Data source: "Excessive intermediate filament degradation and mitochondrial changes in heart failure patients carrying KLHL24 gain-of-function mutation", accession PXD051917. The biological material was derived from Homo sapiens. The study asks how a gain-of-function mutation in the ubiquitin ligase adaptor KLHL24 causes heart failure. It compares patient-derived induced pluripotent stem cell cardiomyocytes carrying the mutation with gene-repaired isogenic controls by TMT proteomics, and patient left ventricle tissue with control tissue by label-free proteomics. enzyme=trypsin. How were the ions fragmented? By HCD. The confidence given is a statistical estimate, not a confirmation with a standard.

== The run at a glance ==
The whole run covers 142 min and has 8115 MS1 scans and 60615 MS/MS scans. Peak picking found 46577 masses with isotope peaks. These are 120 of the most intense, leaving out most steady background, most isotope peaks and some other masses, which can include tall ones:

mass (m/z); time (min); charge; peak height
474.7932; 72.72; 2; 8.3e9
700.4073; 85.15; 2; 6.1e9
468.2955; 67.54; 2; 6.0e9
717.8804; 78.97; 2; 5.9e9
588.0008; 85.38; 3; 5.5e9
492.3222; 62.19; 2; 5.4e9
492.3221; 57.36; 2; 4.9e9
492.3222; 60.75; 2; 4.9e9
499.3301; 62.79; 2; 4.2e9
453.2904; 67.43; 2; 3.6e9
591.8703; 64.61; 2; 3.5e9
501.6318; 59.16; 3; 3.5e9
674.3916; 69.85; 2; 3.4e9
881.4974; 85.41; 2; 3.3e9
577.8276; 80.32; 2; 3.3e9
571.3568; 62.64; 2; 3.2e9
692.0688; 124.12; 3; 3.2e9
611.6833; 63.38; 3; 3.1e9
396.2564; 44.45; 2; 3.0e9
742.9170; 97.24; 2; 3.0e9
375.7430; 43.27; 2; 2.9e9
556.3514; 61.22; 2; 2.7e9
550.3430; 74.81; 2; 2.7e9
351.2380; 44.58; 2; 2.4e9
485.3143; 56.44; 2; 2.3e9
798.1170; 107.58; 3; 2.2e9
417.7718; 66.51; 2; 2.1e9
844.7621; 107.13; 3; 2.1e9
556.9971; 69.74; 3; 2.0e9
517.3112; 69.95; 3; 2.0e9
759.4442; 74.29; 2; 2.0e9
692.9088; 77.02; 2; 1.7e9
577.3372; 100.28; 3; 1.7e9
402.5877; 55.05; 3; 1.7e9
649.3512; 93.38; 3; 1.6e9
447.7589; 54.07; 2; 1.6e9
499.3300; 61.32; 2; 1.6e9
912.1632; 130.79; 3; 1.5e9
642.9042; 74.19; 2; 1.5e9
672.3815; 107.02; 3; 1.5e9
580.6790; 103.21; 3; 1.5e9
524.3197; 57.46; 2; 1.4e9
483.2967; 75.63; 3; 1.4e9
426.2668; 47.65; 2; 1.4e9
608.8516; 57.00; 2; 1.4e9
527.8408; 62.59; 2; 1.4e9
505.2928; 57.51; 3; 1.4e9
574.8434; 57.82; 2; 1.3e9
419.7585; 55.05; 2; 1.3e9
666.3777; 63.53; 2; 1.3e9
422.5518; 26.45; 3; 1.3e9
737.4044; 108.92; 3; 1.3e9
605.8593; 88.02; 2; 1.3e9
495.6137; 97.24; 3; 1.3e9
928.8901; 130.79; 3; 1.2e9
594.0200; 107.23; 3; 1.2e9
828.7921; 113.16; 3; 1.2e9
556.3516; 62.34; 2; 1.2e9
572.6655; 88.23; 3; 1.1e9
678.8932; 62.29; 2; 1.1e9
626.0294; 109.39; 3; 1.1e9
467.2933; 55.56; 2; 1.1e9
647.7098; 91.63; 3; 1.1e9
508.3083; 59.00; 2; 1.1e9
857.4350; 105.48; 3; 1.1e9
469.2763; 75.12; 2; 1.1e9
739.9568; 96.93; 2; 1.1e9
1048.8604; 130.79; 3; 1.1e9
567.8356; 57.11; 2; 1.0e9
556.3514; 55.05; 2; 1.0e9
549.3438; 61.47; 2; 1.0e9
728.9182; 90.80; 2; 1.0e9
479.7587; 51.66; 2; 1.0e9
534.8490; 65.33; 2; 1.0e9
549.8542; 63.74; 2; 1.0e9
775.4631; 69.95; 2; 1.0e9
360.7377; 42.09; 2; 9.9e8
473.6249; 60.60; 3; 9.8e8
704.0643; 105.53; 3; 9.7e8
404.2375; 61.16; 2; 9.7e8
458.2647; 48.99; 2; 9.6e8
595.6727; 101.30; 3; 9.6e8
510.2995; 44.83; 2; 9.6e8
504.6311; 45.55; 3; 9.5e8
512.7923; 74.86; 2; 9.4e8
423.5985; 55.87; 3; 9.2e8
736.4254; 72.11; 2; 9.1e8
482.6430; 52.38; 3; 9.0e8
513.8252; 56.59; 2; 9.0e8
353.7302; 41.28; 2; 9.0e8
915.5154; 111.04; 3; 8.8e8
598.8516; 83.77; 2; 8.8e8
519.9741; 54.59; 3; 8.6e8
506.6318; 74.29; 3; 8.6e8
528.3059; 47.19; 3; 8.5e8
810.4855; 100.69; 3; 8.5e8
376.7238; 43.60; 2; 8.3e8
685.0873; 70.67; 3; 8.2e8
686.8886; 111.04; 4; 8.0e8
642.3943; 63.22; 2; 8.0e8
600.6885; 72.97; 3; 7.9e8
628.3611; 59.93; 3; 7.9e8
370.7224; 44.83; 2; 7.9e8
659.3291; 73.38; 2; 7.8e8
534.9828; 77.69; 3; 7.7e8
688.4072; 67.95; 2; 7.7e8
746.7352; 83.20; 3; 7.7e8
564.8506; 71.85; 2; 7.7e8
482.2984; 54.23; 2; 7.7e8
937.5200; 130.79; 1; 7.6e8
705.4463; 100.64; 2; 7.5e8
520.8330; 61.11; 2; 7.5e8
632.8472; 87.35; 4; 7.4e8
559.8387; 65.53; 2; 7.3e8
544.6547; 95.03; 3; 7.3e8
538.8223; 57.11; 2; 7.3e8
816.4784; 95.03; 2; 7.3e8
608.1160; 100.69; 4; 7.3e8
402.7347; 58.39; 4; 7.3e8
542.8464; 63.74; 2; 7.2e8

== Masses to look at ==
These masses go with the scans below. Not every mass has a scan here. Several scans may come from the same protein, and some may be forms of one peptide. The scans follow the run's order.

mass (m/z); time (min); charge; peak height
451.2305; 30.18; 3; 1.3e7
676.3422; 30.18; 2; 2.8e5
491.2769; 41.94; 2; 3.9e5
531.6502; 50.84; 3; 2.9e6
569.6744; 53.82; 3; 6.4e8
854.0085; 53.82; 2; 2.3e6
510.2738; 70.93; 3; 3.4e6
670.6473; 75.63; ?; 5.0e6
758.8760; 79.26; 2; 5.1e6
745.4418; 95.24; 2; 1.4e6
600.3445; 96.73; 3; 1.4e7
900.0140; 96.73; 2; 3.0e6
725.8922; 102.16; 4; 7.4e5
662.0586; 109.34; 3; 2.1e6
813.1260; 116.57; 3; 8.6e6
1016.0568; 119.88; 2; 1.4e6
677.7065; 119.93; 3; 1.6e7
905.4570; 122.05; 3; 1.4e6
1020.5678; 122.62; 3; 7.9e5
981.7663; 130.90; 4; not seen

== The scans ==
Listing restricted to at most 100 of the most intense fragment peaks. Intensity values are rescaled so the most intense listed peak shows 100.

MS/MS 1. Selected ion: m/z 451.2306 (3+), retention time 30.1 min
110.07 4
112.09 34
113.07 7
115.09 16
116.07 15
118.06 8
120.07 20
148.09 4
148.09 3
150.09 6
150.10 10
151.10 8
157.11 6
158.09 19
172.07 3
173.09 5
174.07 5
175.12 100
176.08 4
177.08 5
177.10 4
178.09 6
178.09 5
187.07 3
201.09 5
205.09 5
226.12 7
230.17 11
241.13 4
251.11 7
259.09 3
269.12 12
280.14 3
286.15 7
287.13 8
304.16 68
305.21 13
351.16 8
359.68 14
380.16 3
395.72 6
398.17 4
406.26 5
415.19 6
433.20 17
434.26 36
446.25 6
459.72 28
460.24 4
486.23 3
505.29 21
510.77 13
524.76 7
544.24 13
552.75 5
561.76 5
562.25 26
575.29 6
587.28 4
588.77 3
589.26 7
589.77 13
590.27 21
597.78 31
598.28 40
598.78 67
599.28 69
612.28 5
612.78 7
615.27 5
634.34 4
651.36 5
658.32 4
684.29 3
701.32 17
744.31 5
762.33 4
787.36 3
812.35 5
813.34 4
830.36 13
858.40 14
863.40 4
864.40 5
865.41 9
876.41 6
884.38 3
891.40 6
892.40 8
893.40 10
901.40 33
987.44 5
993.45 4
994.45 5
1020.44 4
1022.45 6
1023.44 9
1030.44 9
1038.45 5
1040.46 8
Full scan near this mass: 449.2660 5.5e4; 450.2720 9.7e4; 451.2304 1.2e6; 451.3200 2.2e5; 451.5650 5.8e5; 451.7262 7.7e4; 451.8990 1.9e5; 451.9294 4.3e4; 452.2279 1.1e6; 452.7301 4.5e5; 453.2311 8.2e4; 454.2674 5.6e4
Peptide call: (+304.21)-EAEREEER
Certainty: very strong, 99%
Fragment assignments:
175.12,y1
304.16,y2
434.26,b1
112.09,R-NH3 immonium
901.40,y7-NH3
459.72,y7^2
562.25,y4
505.29,b2
158.09,y1-NH3
433.20,y3
701.32,y5-NH3
359.68,y5^2
305.21,intact tag
544.24,y4-H2O
830.36,y6-NH3
287.13,y2-NH3
351.16,y5-NH3^2
524.76,b6^2
286.15,y2-H2O
395.72,b4^2
157.11,y1-H2O
415.19,y3-H2O
406.26,a1
634.34,b3
460.24,b5^2
486.23,internal-AERE

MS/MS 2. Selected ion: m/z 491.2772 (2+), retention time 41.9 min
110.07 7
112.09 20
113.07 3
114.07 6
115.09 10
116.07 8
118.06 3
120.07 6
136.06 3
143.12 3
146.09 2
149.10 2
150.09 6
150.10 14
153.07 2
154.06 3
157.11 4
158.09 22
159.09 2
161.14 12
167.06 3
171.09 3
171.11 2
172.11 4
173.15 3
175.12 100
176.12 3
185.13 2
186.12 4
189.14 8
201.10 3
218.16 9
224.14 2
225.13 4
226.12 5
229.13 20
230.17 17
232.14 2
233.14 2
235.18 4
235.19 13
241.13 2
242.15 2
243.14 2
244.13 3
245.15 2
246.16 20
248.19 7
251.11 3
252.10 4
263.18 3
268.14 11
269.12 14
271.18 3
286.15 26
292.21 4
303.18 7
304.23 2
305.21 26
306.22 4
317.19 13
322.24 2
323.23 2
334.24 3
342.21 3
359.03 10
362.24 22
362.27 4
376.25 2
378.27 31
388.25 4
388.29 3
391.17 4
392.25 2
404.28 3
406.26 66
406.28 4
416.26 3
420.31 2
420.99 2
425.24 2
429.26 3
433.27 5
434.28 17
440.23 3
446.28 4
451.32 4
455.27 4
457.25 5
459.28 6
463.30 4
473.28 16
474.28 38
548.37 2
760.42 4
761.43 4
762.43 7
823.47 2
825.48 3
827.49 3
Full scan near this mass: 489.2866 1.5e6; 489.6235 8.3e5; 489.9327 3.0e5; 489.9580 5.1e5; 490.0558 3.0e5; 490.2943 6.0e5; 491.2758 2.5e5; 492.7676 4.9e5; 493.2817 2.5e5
Peptide call: no confident match

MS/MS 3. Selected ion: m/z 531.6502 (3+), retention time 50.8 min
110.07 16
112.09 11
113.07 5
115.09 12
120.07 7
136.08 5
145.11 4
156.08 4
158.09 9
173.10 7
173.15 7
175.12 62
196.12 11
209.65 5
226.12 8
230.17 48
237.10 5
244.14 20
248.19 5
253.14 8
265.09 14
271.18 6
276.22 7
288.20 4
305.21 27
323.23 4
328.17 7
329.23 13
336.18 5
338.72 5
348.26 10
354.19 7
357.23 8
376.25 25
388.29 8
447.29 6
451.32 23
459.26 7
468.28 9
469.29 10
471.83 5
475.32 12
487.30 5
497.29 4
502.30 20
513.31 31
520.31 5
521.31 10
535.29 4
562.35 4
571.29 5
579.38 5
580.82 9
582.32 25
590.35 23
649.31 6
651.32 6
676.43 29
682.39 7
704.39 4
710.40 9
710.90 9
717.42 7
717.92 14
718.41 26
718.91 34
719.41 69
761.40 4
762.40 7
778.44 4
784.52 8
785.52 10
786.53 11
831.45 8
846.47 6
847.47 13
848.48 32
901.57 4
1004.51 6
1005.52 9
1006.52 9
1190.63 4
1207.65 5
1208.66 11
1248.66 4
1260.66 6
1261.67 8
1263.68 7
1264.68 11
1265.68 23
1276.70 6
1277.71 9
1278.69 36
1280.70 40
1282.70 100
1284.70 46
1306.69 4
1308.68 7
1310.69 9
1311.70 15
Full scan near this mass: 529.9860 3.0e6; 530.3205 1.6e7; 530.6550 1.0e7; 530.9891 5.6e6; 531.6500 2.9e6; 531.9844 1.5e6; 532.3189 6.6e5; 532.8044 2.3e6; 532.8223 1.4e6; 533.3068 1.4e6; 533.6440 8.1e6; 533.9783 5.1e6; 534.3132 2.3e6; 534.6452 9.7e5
Peptide call: (+304.21)-AVDNGRPQK(+304.21)
Certainty: strong, 90%
Fragment assignments:
676.43,y3
305.21,intact tag
376.25,b1
590.35,b3
451.32,y1
502.30,y6^2
475.32,b2
112.09,R-NH3 immonium
348.26,a1
459.26,b6^2
579.38,y2
338.72,y3^2
704.39,b4
562.35,a3
761.40,b5

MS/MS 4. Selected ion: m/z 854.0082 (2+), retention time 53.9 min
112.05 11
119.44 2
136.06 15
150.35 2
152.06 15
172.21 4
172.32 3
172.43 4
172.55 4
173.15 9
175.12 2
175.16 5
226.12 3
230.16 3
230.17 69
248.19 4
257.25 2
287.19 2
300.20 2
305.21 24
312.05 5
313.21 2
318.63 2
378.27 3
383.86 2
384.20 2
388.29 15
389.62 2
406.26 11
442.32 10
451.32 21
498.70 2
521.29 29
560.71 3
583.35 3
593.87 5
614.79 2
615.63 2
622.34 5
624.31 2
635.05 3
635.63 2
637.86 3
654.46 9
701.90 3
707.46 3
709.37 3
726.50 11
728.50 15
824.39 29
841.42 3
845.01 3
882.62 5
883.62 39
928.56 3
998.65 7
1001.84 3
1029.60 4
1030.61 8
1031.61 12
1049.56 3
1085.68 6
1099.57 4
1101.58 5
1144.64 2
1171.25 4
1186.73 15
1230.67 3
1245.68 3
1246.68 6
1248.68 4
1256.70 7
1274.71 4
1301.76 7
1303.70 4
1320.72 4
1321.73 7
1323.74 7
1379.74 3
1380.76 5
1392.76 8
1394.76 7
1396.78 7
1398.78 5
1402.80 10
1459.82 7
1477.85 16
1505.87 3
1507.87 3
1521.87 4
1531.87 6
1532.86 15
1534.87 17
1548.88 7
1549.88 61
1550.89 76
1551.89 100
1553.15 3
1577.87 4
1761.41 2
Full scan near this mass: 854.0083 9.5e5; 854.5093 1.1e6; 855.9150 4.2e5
Peptide call: (+304.21)-TDTSDK(+304.21)K(+304.21)
Certainty: very strong, 99%
Fragment assignments:
883.62,y2
824.39,b5
521.29,b2
305.21,intact tag
451.32,y1
1186.73,y5
406.26,b1
1301.76,y6
998.65,y3
1256.70,b6
1085.68,y4
593.87,y5^2
622.34,b3
709.37,b4
845.01,p-H2O^2
378.27,a1

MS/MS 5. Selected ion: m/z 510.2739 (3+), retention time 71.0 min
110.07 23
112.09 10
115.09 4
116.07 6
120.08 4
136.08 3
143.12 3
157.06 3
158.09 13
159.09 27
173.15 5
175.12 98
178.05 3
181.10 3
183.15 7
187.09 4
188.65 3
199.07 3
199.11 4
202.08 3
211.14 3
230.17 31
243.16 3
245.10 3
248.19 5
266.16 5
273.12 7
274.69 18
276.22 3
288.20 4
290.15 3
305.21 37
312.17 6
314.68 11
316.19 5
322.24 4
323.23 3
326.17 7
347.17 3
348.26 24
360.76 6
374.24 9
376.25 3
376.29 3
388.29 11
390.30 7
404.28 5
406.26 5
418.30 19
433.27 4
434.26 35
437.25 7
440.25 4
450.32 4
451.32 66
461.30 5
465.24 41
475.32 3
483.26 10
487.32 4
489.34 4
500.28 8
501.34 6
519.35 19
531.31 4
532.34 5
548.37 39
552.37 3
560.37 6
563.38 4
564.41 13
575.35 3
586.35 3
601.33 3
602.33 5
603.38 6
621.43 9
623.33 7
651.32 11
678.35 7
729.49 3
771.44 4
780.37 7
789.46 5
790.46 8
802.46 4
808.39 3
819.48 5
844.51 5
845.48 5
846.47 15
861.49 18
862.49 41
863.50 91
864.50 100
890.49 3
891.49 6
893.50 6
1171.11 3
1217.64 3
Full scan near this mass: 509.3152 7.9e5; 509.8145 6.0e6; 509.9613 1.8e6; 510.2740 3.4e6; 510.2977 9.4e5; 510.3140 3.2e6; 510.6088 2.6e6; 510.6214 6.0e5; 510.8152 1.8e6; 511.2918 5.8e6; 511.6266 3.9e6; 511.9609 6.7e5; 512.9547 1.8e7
Peptide call: (+304.21)-C(+57.02)WESNPK(+304.21)
Certainty: moderate, 80%
Fragment assignments:
451.32,y1
465.24,b1
548.37,y2
305.21,intact tag
159.09,W immonium
274.69,y2^2
651.32,b2
780.37,b3
437.25,a1
623.33,a2

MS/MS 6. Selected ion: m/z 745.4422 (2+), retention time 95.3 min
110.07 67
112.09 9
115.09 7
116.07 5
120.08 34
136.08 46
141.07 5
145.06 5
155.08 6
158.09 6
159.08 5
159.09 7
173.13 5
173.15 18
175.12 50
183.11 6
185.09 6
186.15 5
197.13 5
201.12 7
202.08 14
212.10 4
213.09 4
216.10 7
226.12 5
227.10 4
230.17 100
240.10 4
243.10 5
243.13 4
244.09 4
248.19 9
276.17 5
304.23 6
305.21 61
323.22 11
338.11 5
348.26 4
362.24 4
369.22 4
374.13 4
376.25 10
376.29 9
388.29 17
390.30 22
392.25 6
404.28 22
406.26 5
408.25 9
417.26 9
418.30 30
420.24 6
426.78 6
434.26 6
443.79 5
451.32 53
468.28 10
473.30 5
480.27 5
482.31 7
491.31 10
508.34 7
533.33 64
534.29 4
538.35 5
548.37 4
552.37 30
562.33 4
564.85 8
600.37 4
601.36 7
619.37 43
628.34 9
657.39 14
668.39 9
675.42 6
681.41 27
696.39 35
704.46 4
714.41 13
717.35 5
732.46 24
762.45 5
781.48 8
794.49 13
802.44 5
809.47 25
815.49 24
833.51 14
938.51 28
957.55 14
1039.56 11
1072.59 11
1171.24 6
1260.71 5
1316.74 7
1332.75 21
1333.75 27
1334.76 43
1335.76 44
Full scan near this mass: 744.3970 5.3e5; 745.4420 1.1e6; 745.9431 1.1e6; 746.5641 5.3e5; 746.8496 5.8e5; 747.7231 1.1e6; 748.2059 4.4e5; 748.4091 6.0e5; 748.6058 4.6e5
Peptide call: (+304.21)-LDYLETK(+304.21)
Certainty: very strong, 99%
Fragment assignments:
533.33,b2
305.21,intact tag
451.32,y1
136.08,Y immonium
696.39,b3
418.30,b1
552.37,y2
938.51,b5
681.41,y3
809.47,b4
390.30,a1
957.55,y5
794.49,y4
1039.56,b6
1072.59,y6
668.39,a3
781.48,a4

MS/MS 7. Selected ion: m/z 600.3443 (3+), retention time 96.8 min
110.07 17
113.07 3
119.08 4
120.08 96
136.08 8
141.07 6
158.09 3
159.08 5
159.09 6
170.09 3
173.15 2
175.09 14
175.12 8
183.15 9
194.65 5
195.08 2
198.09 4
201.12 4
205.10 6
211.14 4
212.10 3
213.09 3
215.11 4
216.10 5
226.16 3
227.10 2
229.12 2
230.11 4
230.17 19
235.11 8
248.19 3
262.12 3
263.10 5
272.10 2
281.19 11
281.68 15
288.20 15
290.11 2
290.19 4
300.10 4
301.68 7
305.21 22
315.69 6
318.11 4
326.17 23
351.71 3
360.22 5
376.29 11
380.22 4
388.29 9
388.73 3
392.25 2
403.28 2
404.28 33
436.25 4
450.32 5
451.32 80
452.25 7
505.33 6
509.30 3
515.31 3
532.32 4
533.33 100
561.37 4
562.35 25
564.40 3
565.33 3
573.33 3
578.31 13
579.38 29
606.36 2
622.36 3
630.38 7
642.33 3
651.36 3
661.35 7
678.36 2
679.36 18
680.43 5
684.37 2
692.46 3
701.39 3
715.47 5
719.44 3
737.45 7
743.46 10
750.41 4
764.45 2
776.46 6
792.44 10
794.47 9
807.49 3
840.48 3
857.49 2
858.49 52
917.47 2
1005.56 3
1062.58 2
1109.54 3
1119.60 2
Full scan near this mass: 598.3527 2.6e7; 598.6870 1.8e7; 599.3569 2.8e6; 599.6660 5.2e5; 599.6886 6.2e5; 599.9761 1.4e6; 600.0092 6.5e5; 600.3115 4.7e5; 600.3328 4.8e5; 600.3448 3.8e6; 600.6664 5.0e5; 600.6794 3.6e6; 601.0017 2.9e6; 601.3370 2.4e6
Peptide call: (+304.21)-VEPLDFGGTQK(+304.21)
Certainty: very strong, 99%
Fragment assignments:
533.33,b2
120.08,F immonium
451.32,y1
858.49,b5
404.28,b1
579.38,y2
562.35,y2-NH3
326.17,internal-PLD
305.21,intact tag
281.68,y2-NH3^2
376.29,a1
743.46,b4
794.47,y5
183.15,internal-PL-CO
235.11,internal-DF-CO
630.38,b3
737.45,y4
205.10,internal-FG
505.33,a2
141.07,internal-GT-H2O
776.46,y5-H2O
680.43,y3
360.22,y4-H2O^2
715.47,a4
159.08,internal-GT
263.10,internal-DF
216.10,internal-GGT
290.19,y2^2
198.09,internal-GGT-H2O
230.11,internal-TQ
201.12,internal-LD-CO
211.14,internal-PL
840.48,b5-H2O
1005.56,b6
212.10,internal-TQ-H2O
515.31,b2-H2O
262.12,internal-FGG
719.44,y4-H2O
388.73,y5-H2O^2
226.16,y1^2
1062.58,b7
229.12,internal-LD
227.10,internal-EP
1119.60,b8
Likely interfering peptide: (+304.21)-M(+15.99)LGQMTDQVADLR (3+, m/z 599.98): y1 175.12, y2 288.20, b2 565.33, y5 573.33, b3 622.36, y6 701.39, b4 750.41, y8 917.47

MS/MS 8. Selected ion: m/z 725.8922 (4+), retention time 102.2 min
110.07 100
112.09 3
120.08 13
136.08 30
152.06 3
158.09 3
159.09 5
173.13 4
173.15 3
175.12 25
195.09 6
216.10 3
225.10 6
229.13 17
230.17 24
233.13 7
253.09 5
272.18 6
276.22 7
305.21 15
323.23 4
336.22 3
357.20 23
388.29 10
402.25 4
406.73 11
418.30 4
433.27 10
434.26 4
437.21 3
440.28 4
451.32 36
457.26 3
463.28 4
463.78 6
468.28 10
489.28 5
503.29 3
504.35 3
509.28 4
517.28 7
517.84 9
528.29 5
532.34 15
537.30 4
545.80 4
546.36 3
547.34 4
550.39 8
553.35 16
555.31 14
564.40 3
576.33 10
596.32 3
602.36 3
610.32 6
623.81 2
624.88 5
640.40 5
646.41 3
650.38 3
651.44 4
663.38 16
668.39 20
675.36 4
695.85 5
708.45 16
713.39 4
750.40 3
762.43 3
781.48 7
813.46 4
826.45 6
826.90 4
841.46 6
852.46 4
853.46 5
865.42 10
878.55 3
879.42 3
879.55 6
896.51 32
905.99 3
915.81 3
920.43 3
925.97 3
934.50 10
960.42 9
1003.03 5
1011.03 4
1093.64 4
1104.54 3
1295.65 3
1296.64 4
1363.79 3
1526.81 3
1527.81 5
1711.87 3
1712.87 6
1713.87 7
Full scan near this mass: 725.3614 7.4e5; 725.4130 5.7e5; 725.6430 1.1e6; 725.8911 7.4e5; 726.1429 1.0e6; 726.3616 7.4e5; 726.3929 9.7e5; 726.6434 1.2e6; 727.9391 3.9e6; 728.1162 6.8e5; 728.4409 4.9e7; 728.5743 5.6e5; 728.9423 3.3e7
Peptide call: (+304.21)-YSLLDHGEGNFDVDK(+304.21)LSGAVR
Certainty: very strong, 99%
Fragment assignments:
110.07,H immonium
896.51,b5
136.08,Y immonium
175.12,y1
668.39,b3
305.21,intact tag
555.31,b2
120.08,F immonium
468.28,b1
934.50,y15^2
517.84,y7^2
781.48,b4
517.28,b6^2
841.46,y13^2
610.32,b8^2
195.09,internal-HG
225.10,internal-DH-CO
253.09,internal-DH
489.28,y5
695.85,b10^2
624.88,y9^2
640.40,a3
1003.03,y16^2
826.90,b12^2
402.25,y4
545.80,b7^2
537.30,b2-H2O
440.28,a1
762.43,internal-DVDK(+304.21)
905.99,y14^2
925.97,y15-NH3^2
650.38,b3-H2O
602.36,y6
158.09,y1-NH3
216.10,internal-SGA
112.09,R-NH3 immonium
1363.79,y10

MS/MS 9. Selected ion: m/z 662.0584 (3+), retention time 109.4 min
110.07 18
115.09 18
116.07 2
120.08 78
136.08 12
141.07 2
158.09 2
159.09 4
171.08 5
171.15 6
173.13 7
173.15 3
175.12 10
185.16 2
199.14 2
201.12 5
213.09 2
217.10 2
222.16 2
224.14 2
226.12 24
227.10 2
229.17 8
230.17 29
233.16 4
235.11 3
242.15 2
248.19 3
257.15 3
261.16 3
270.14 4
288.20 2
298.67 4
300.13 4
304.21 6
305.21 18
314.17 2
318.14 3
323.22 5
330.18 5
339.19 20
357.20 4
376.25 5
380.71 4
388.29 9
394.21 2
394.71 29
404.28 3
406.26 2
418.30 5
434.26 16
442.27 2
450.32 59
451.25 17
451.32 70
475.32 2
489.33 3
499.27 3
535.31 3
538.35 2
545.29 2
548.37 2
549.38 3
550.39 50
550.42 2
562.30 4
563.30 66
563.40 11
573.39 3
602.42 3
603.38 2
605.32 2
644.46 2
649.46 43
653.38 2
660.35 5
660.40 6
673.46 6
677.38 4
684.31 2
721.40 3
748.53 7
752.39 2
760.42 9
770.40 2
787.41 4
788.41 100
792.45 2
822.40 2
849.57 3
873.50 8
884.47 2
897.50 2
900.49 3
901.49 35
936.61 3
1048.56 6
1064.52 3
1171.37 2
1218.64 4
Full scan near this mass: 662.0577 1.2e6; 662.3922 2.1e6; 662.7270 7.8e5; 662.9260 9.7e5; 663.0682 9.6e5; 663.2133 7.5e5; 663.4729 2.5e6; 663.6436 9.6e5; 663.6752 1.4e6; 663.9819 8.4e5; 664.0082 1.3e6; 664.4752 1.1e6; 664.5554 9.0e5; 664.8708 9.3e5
Peptide call: (+304.21)-EEPQLFSTVVVK(+304.21)
Certainty: very strong, 99%
Fragment assignments:
788.41,b4
120.08,F immonium
451.32,y1
563.30,b2
550.39,y2
649.46,y3
901.49,b5
226.12,internal-PQ
305.21,intact tag
434.26,b1
760.42,a4
873.50,a5
173.13,internal-TV-CO
748.53,y4
171.15,internal-VV-CO
1048.56,b6
660.35,b3
201.12,internal-TV
1218.64,b8-H2O
233.16,internal-LF-CO
235.11,internal-FS
261.16,internal-LF
936.61,y6
535.31,a2
849.57,y5
884.47,b5-NH3
442.27,y9^3
545.29,b2-H2O
217.10,internal-FS-H2O
199.14,internal-VV
406.26,a1
770.40,b4-H2O
242.15,internal-QL
227.10,internal-EP

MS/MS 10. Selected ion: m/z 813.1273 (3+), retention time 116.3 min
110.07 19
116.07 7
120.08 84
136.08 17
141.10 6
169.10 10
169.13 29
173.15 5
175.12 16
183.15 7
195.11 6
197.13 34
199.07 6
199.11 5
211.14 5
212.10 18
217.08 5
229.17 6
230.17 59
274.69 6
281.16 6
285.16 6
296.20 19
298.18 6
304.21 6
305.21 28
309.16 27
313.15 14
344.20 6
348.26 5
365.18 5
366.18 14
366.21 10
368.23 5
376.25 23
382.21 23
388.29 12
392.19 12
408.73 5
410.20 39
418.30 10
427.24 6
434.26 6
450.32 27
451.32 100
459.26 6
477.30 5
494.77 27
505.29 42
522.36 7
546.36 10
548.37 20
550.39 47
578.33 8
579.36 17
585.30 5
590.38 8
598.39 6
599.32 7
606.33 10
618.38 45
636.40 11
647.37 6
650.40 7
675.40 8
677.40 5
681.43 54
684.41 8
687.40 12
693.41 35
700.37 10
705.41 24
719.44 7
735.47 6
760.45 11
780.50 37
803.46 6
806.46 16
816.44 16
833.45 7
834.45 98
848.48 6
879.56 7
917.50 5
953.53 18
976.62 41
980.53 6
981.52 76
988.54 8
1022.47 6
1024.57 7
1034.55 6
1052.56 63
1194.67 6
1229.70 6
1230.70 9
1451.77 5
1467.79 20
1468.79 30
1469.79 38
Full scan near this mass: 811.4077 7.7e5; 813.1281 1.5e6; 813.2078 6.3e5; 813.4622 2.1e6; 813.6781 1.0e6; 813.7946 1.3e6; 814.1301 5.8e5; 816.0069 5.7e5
Peptide call: (+304.21)-AEISEFAPPNTPVVMVK(+304.21)
Certainty: very strong, 99%
Fragment assignments:
451.32,y1
834.45,b5
120.08,F immonium
981.52,b6
1052.56,b7
681.43,y3
550.39,y2
618.38,b3
505.29,b2
976.62,y6
410.20,internal-PPNT
780.50,y4
693.41,y10^2
197.13,internal-PV
169.13,internal-PV-CO
305.21,intact tag
309.16,internal-PPN
705.41,b4
376.25,b1
296.20,internal-PVV
953.53,a6
212.10,internal-PN
806.46,a5
816.44,b5-H2O
313.15,internal-PNT
687.40,b4-H2O
606.33,internal-PPNTPV
169.10,internal-AP
684.41,y10-H2O^2
590.38,a3
1024.57,a7
879.56,y5
427.24,internal-PVVM
298.18,internal-TPV
141.10,internal-AP-CO
199.07,internal-SE-H2O
195.11,internal-PP
1034.55,b7-H2O
348.26,a1
477.30,a2
199.11,internal-TP
217.08,internal-SE

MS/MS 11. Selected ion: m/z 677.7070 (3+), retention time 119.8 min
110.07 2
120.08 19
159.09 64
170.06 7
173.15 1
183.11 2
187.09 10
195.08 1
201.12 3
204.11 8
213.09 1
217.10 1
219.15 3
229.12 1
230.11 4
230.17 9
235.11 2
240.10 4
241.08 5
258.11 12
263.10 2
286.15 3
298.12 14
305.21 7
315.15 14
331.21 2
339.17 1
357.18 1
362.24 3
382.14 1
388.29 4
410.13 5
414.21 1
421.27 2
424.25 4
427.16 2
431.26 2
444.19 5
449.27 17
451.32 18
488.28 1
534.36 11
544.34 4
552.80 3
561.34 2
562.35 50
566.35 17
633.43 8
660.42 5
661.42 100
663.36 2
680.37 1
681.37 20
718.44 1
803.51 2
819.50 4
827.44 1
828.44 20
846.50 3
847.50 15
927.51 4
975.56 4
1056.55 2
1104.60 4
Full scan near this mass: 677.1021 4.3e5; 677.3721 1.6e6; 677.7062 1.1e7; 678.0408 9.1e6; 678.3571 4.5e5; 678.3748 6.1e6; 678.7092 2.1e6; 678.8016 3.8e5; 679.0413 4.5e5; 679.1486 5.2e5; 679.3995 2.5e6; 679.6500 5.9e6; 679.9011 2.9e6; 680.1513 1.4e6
Peptide call: (+304.21)-GSIVWQEVFDDK(+304.21)
Certainty: very strong, 99%
Fragment assignments:
661.42,b4
159.09,W immonium
562.35,b3
828.44,y4
681.37,y3
120.08,F immonium
451.32,y1
449.27,b2
566.35,y2
847.50,b5
315.15,internal-WQ
258.11,internal-QE
534.36,a3
633.43,a4
305.21,intact tag
444.19,internal-WQE
819.50,a5
927.51,y5
240.10,internal-QE-H2O
544.34,b3-H2O
975.56,b6
230.11,internal-QE-CO
1104.60,b7
201.12,internal-SI
362.24,b1
286.15,internal-VW
1056.55,y6
263.10,internal-FD
431.26,b2-H2O
235.11,internal-FD-CO
183.11,internal-SI-H2O
421.27,a2
663.36,y3-H2O
357.18,internal-QEV
414.21,internal-VWQ
229.12,internal-EV
339.17,internal-QEV-H2O

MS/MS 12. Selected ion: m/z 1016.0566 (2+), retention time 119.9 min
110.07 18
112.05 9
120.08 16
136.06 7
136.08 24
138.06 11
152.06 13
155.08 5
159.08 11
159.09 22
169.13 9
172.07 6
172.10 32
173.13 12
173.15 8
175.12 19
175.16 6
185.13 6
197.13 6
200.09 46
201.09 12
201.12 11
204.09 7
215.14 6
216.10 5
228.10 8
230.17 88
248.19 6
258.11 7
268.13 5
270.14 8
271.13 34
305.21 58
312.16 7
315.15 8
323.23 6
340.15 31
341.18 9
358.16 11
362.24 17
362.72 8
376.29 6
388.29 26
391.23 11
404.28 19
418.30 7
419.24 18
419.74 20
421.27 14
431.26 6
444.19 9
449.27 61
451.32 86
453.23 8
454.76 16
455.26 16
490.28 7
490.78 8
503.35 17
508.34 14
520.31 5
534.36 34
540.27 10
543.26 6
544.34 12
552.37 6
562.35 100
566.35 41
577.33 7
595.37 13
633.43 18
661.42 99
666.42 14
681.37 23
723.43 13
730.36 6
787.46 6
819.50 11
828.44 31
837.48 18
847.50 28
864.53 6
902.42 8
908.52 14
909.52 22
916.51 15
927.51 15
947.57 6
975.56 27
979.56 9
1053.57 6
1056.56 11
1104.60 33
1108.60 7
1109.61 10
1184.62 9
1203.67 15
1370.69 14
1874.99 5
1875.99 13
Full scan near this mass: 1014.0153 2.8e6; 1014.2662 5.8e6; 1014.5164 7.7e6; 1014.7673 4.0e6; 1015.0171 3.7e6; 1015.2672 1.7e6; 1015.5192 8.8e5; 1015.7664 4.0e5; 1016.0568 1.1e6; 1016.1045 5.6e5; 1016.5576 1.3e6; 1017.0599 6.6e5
Same neutral mass as scan 11, in a different charge state and at about the same time. Shared peaks include that scan's b6, b7, y1, y2, y3, y4, y5 and y6.
Peptide call: (+304.21)-GSIVWQEVFDDK(+304.21)
Certainty: very strong, 99%
Fragment assignments:
562.35,b3
661.42,b4
451.32,y1
449.27,b2
305.21,intact tag
566.35,y2
534.36,a3
1104.60,b7
828.44,y4
847.50,b5
975.56,b6
681.37,y3
159.09,W immonium
633.43,a4
362.24,b1
120.08,F immonium
1203.67,b8
927.51,y5
1370.69,y8
421.27,a2
173.13,internal-SI-CO
544.34,b3-H2O
201.12,internal-SI
819.50,a5
1056.56,y6
1184.62,y7
444.19,internal-WQE
315.15,internal-WQ
258.11,internal-QE
947.57,a6
543.26,internal-VWQE
431.26,b2-H2O

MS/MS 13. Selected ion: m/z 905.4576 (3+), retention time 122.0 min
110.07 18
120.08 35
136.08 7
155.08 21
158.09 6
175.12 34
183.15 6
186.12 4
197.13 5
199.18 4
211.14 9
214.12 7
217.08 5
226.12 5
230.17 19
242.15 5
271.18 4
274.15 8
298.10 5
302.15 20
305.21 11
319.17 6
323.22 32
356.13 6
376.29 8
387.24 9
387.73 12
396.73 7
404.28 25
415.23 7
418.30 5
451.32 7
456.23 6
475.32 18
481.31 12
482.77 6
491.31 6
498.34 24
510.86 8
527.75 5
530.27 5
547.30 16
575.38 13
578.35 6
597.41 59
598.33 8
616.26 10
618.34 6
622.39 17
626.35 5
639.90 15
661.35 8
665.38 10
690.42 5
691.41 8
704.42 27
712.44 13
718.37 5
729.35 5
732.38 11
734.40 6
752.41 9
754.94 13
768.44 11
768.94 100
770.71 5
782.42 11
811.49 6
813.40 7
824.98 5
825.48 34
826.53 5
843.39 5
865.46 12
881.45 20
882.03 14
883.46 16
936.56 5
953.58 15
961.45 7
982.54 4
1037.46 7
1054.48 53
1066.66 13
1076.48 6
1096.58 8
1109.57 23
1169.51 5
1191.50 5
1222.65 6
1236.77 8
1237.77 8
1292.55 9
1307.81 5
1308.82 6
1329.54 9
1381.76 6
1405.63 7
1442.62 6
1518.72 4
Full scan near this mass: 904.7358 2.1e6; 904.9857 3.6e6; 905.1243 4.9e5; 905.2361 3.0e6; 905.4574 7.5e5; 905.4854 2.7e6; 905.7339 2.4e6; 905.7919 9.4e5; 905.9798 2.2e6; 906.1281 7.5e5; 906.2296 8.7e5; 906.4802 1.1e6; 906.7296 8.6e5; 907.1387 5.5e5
Peptide call: (+304.21)-VAFC(+57.02)TVNVILTDDNDNAPQFR selected as M+1
Certainty: very strong, 99%
Fragment assignments:
120.08,F immonium
175.12,y1
404.28,b1
475.32,b2
622.39,b3
547.30,y4
883.46,b5
865.46,b5-H2O
782.42,b4
305.21,intact tag
732.38,y6
1292.55,y11
1096.58,b7
376.29,a1
274.15,y4^2
1405.63,y12
961.45,y8
618.34,y5
1076.48,y9
158.09,y1-NH3
530.27,y4-NH3
1191.50,y10
1518.72,y13
982.54,b6

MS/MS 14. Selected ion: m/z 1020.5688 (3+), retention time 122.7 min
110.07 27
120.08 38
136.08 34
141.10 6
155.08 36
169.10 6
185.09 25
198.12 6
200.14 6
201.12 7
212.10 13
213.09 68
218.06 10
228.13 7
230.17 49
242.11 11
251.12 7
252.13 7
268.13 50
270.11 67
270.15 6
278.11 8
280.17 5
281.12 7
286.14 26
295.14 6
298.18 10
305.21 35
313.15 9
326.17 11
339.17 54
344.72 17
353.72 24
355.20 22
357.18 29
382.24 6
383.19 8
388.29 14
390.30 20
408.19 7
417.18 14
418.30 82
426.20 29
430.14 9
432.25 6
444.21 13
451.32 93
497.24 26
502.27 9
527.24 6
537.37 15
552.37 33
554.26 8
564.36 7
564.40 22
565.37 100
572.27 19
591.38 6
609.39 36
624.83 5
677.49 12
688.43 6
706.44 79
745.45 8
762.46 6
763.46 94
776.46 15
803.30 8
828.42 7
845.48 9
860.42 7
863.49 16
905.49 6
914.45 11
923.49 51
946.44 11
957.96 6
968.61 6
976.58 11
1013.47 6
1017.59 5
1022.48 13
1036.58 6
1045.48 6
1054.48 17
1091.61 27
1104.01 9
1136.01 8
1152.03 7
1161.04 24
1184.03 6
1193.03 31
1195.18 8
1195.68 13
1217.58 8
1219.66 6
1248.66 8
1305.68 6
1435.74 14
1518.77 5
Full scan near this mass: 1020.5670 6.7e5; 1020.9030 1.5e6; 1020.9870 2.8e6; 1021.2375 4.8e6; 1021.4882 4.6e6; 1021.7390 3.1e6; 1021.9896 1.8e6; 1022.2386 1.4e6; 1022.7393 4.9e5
Peptide call: (+42.01)-AATASAGVPATVSEK(+304.21)QEFYQLLK(+304.21)
Certainty: strong, 90%
Fragment assignments:
451.32,y1
339.17,b4-H2O
268.13,b3-H2O
120.08,F immonium
305.21,intact tag
136.08,Y immonium
426.20,b5-H2O
357.18,b4
497.24,b6-H2O
286.14,b3
185.09,b2
564.40,y2
572.27,b7
1195.68,y15^2+i
444.21,b5
677.49,y3
554.26,b7-H2O
1195.18,y15^2
1248.66,b21^2
228.13,internal-AGV
252.13,internal-PAT-H2O
968.61,y5
270.15,internal-PAT

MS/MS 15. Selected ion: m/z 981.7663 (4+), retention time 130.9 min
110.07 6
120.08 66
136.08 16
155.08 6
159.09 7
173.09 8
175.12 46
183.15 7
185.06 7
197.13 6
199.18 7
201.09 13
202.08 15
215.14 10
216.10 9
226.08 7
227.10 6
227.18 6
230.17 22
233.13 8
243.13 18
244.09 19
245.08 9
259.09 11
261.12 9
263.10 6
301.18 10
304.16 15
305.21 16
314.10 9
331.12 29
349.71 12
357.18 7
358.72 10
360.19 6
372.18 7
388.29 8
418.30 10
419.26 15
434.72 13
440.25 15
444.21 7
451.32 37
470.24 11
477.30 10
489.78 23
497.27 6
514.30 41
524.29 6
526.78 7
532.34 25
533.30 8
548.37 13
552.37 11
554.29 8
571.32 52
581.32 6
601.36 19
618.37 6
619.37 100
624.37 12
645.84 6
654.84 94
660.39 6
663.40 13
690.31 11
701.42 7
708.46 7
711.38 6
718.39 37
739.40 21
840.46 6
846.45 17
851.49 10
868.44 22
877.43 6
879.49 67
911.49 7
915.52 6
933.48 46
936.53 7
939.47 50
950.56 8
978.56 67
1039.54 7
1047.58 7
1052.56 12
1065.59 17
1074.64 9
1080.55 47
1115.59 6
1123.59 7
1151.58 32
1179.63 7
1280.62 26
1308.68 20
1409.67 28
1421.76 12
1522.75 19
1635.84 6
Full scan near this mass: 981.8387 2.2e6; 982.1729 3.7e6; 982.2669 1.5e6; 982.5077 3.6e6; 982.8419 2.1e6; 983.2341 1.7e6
Peptide call: (+304.21)-TAFDEAIAELDTLNEDSYK(+304.21)DSTLIMQLLR
Certainty: strong, 90%
Fragment assignments:
120.08,F immonium
939.47,b6
175.12,y1
868.44,b5
739.40,b4
136.08,Y immonium
305.21,intact tag
1052.56,b7
624.37,b3
477.30,b2
1074.64,y9
936.53,y13^2
1123.59,b8
660.39,y5
1115.59,y16^2

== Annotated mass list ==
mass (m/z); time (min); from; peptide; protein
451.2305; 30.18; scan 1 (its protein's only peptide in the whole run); (+304.21)-EAEREEER; RBM25 (rests on one peptide)
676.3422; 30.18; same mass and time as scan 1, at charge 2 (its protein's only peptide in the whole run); (+304.21)-EAEREEER; RBM25 (rests on one peptide)
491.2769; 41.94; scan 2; unknown; -
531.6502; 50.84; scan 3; (+304.21)-AVDNGRPQK(+304.21); FAT1 (or a close relative)
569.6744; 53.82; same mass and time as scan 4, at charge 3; (+304.21)-TDTSDK(+304.21)K(+304.21); YWHAQ
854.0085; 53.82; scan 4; (+304.21)-TDTSDK(+304.21)K(+304.21); YWHAQ
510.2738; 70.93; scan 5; (+304.21)-C(+57.02)WESNPK(+304.21) (uncertain); HEXB, if the peptide is right
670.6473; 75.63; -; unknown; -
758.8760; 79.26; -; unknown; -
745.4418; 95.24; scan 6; (+304.21)-LDYLETK(+304.21); FAT1
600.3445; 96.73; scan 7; (+304.21)-VEPLDFGGTQK(+304.21); HEXB
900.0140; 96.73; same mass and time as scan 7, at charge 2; (+304.21)-VEPLDFGGTQK(+304.21); HEXB
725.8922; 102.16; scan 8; (+304.21)-YSLLDHGEGNFDVDK(+304.21)LSGAVR; FAT1
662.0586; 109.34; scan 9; (+304.21)-EEPQLFSTVVVK(+304.21); FAT1
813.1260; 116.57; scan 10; (+304.21)-AEISEFAPPNTPVVMVK(+304.21); FAT1
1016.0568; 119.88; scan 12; (+304.21)-GSIVWQEVFDDK(+304.21); HEXB
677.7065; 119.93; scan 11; (+304.21)-GSIVWQEVFDDK(+304.21); HEXB
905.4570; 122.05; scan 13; (+304.21)-VAFC(+57.02)TVNVILTDDNDNAPQFR selected as M+1; FAT1
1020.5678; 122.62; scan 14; (+42.01)-AATASAGVPATVSEK(+304.21)QEFYQLLK(+304.21); RANBP6
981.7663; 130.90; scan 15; (+304.21)-TAFDEAIAELDTLNEDSYK(+304.21)DSTLIMQLLR; YWHAQ

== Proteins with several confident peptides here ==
- Scans 3, 6, 8, 9, 10 and 13: 6 peptides of Protocadherin Fat 1 (FAT1, Q14517). These scans cover residues 210-216, 374-390, 903-914, 964-984, 1327-1335 and 2577-2597 of its 4588 residues. 1 of the peptides could also come from a close relative.
- Scans 4 and 15: 2 peptides of 14-3-3 protein theta (YWHAQ, P27348). These scans cover residues 69-75 and 194-222 of its 245 residues.
- Scans 7, 11 and 12: 2 peptides of Beta-hexosaminidase subunit beta (HEXB, P07686). These scans cover residues 401-412 and 466-476 of its 556 residues. Scan 5 may belong here too.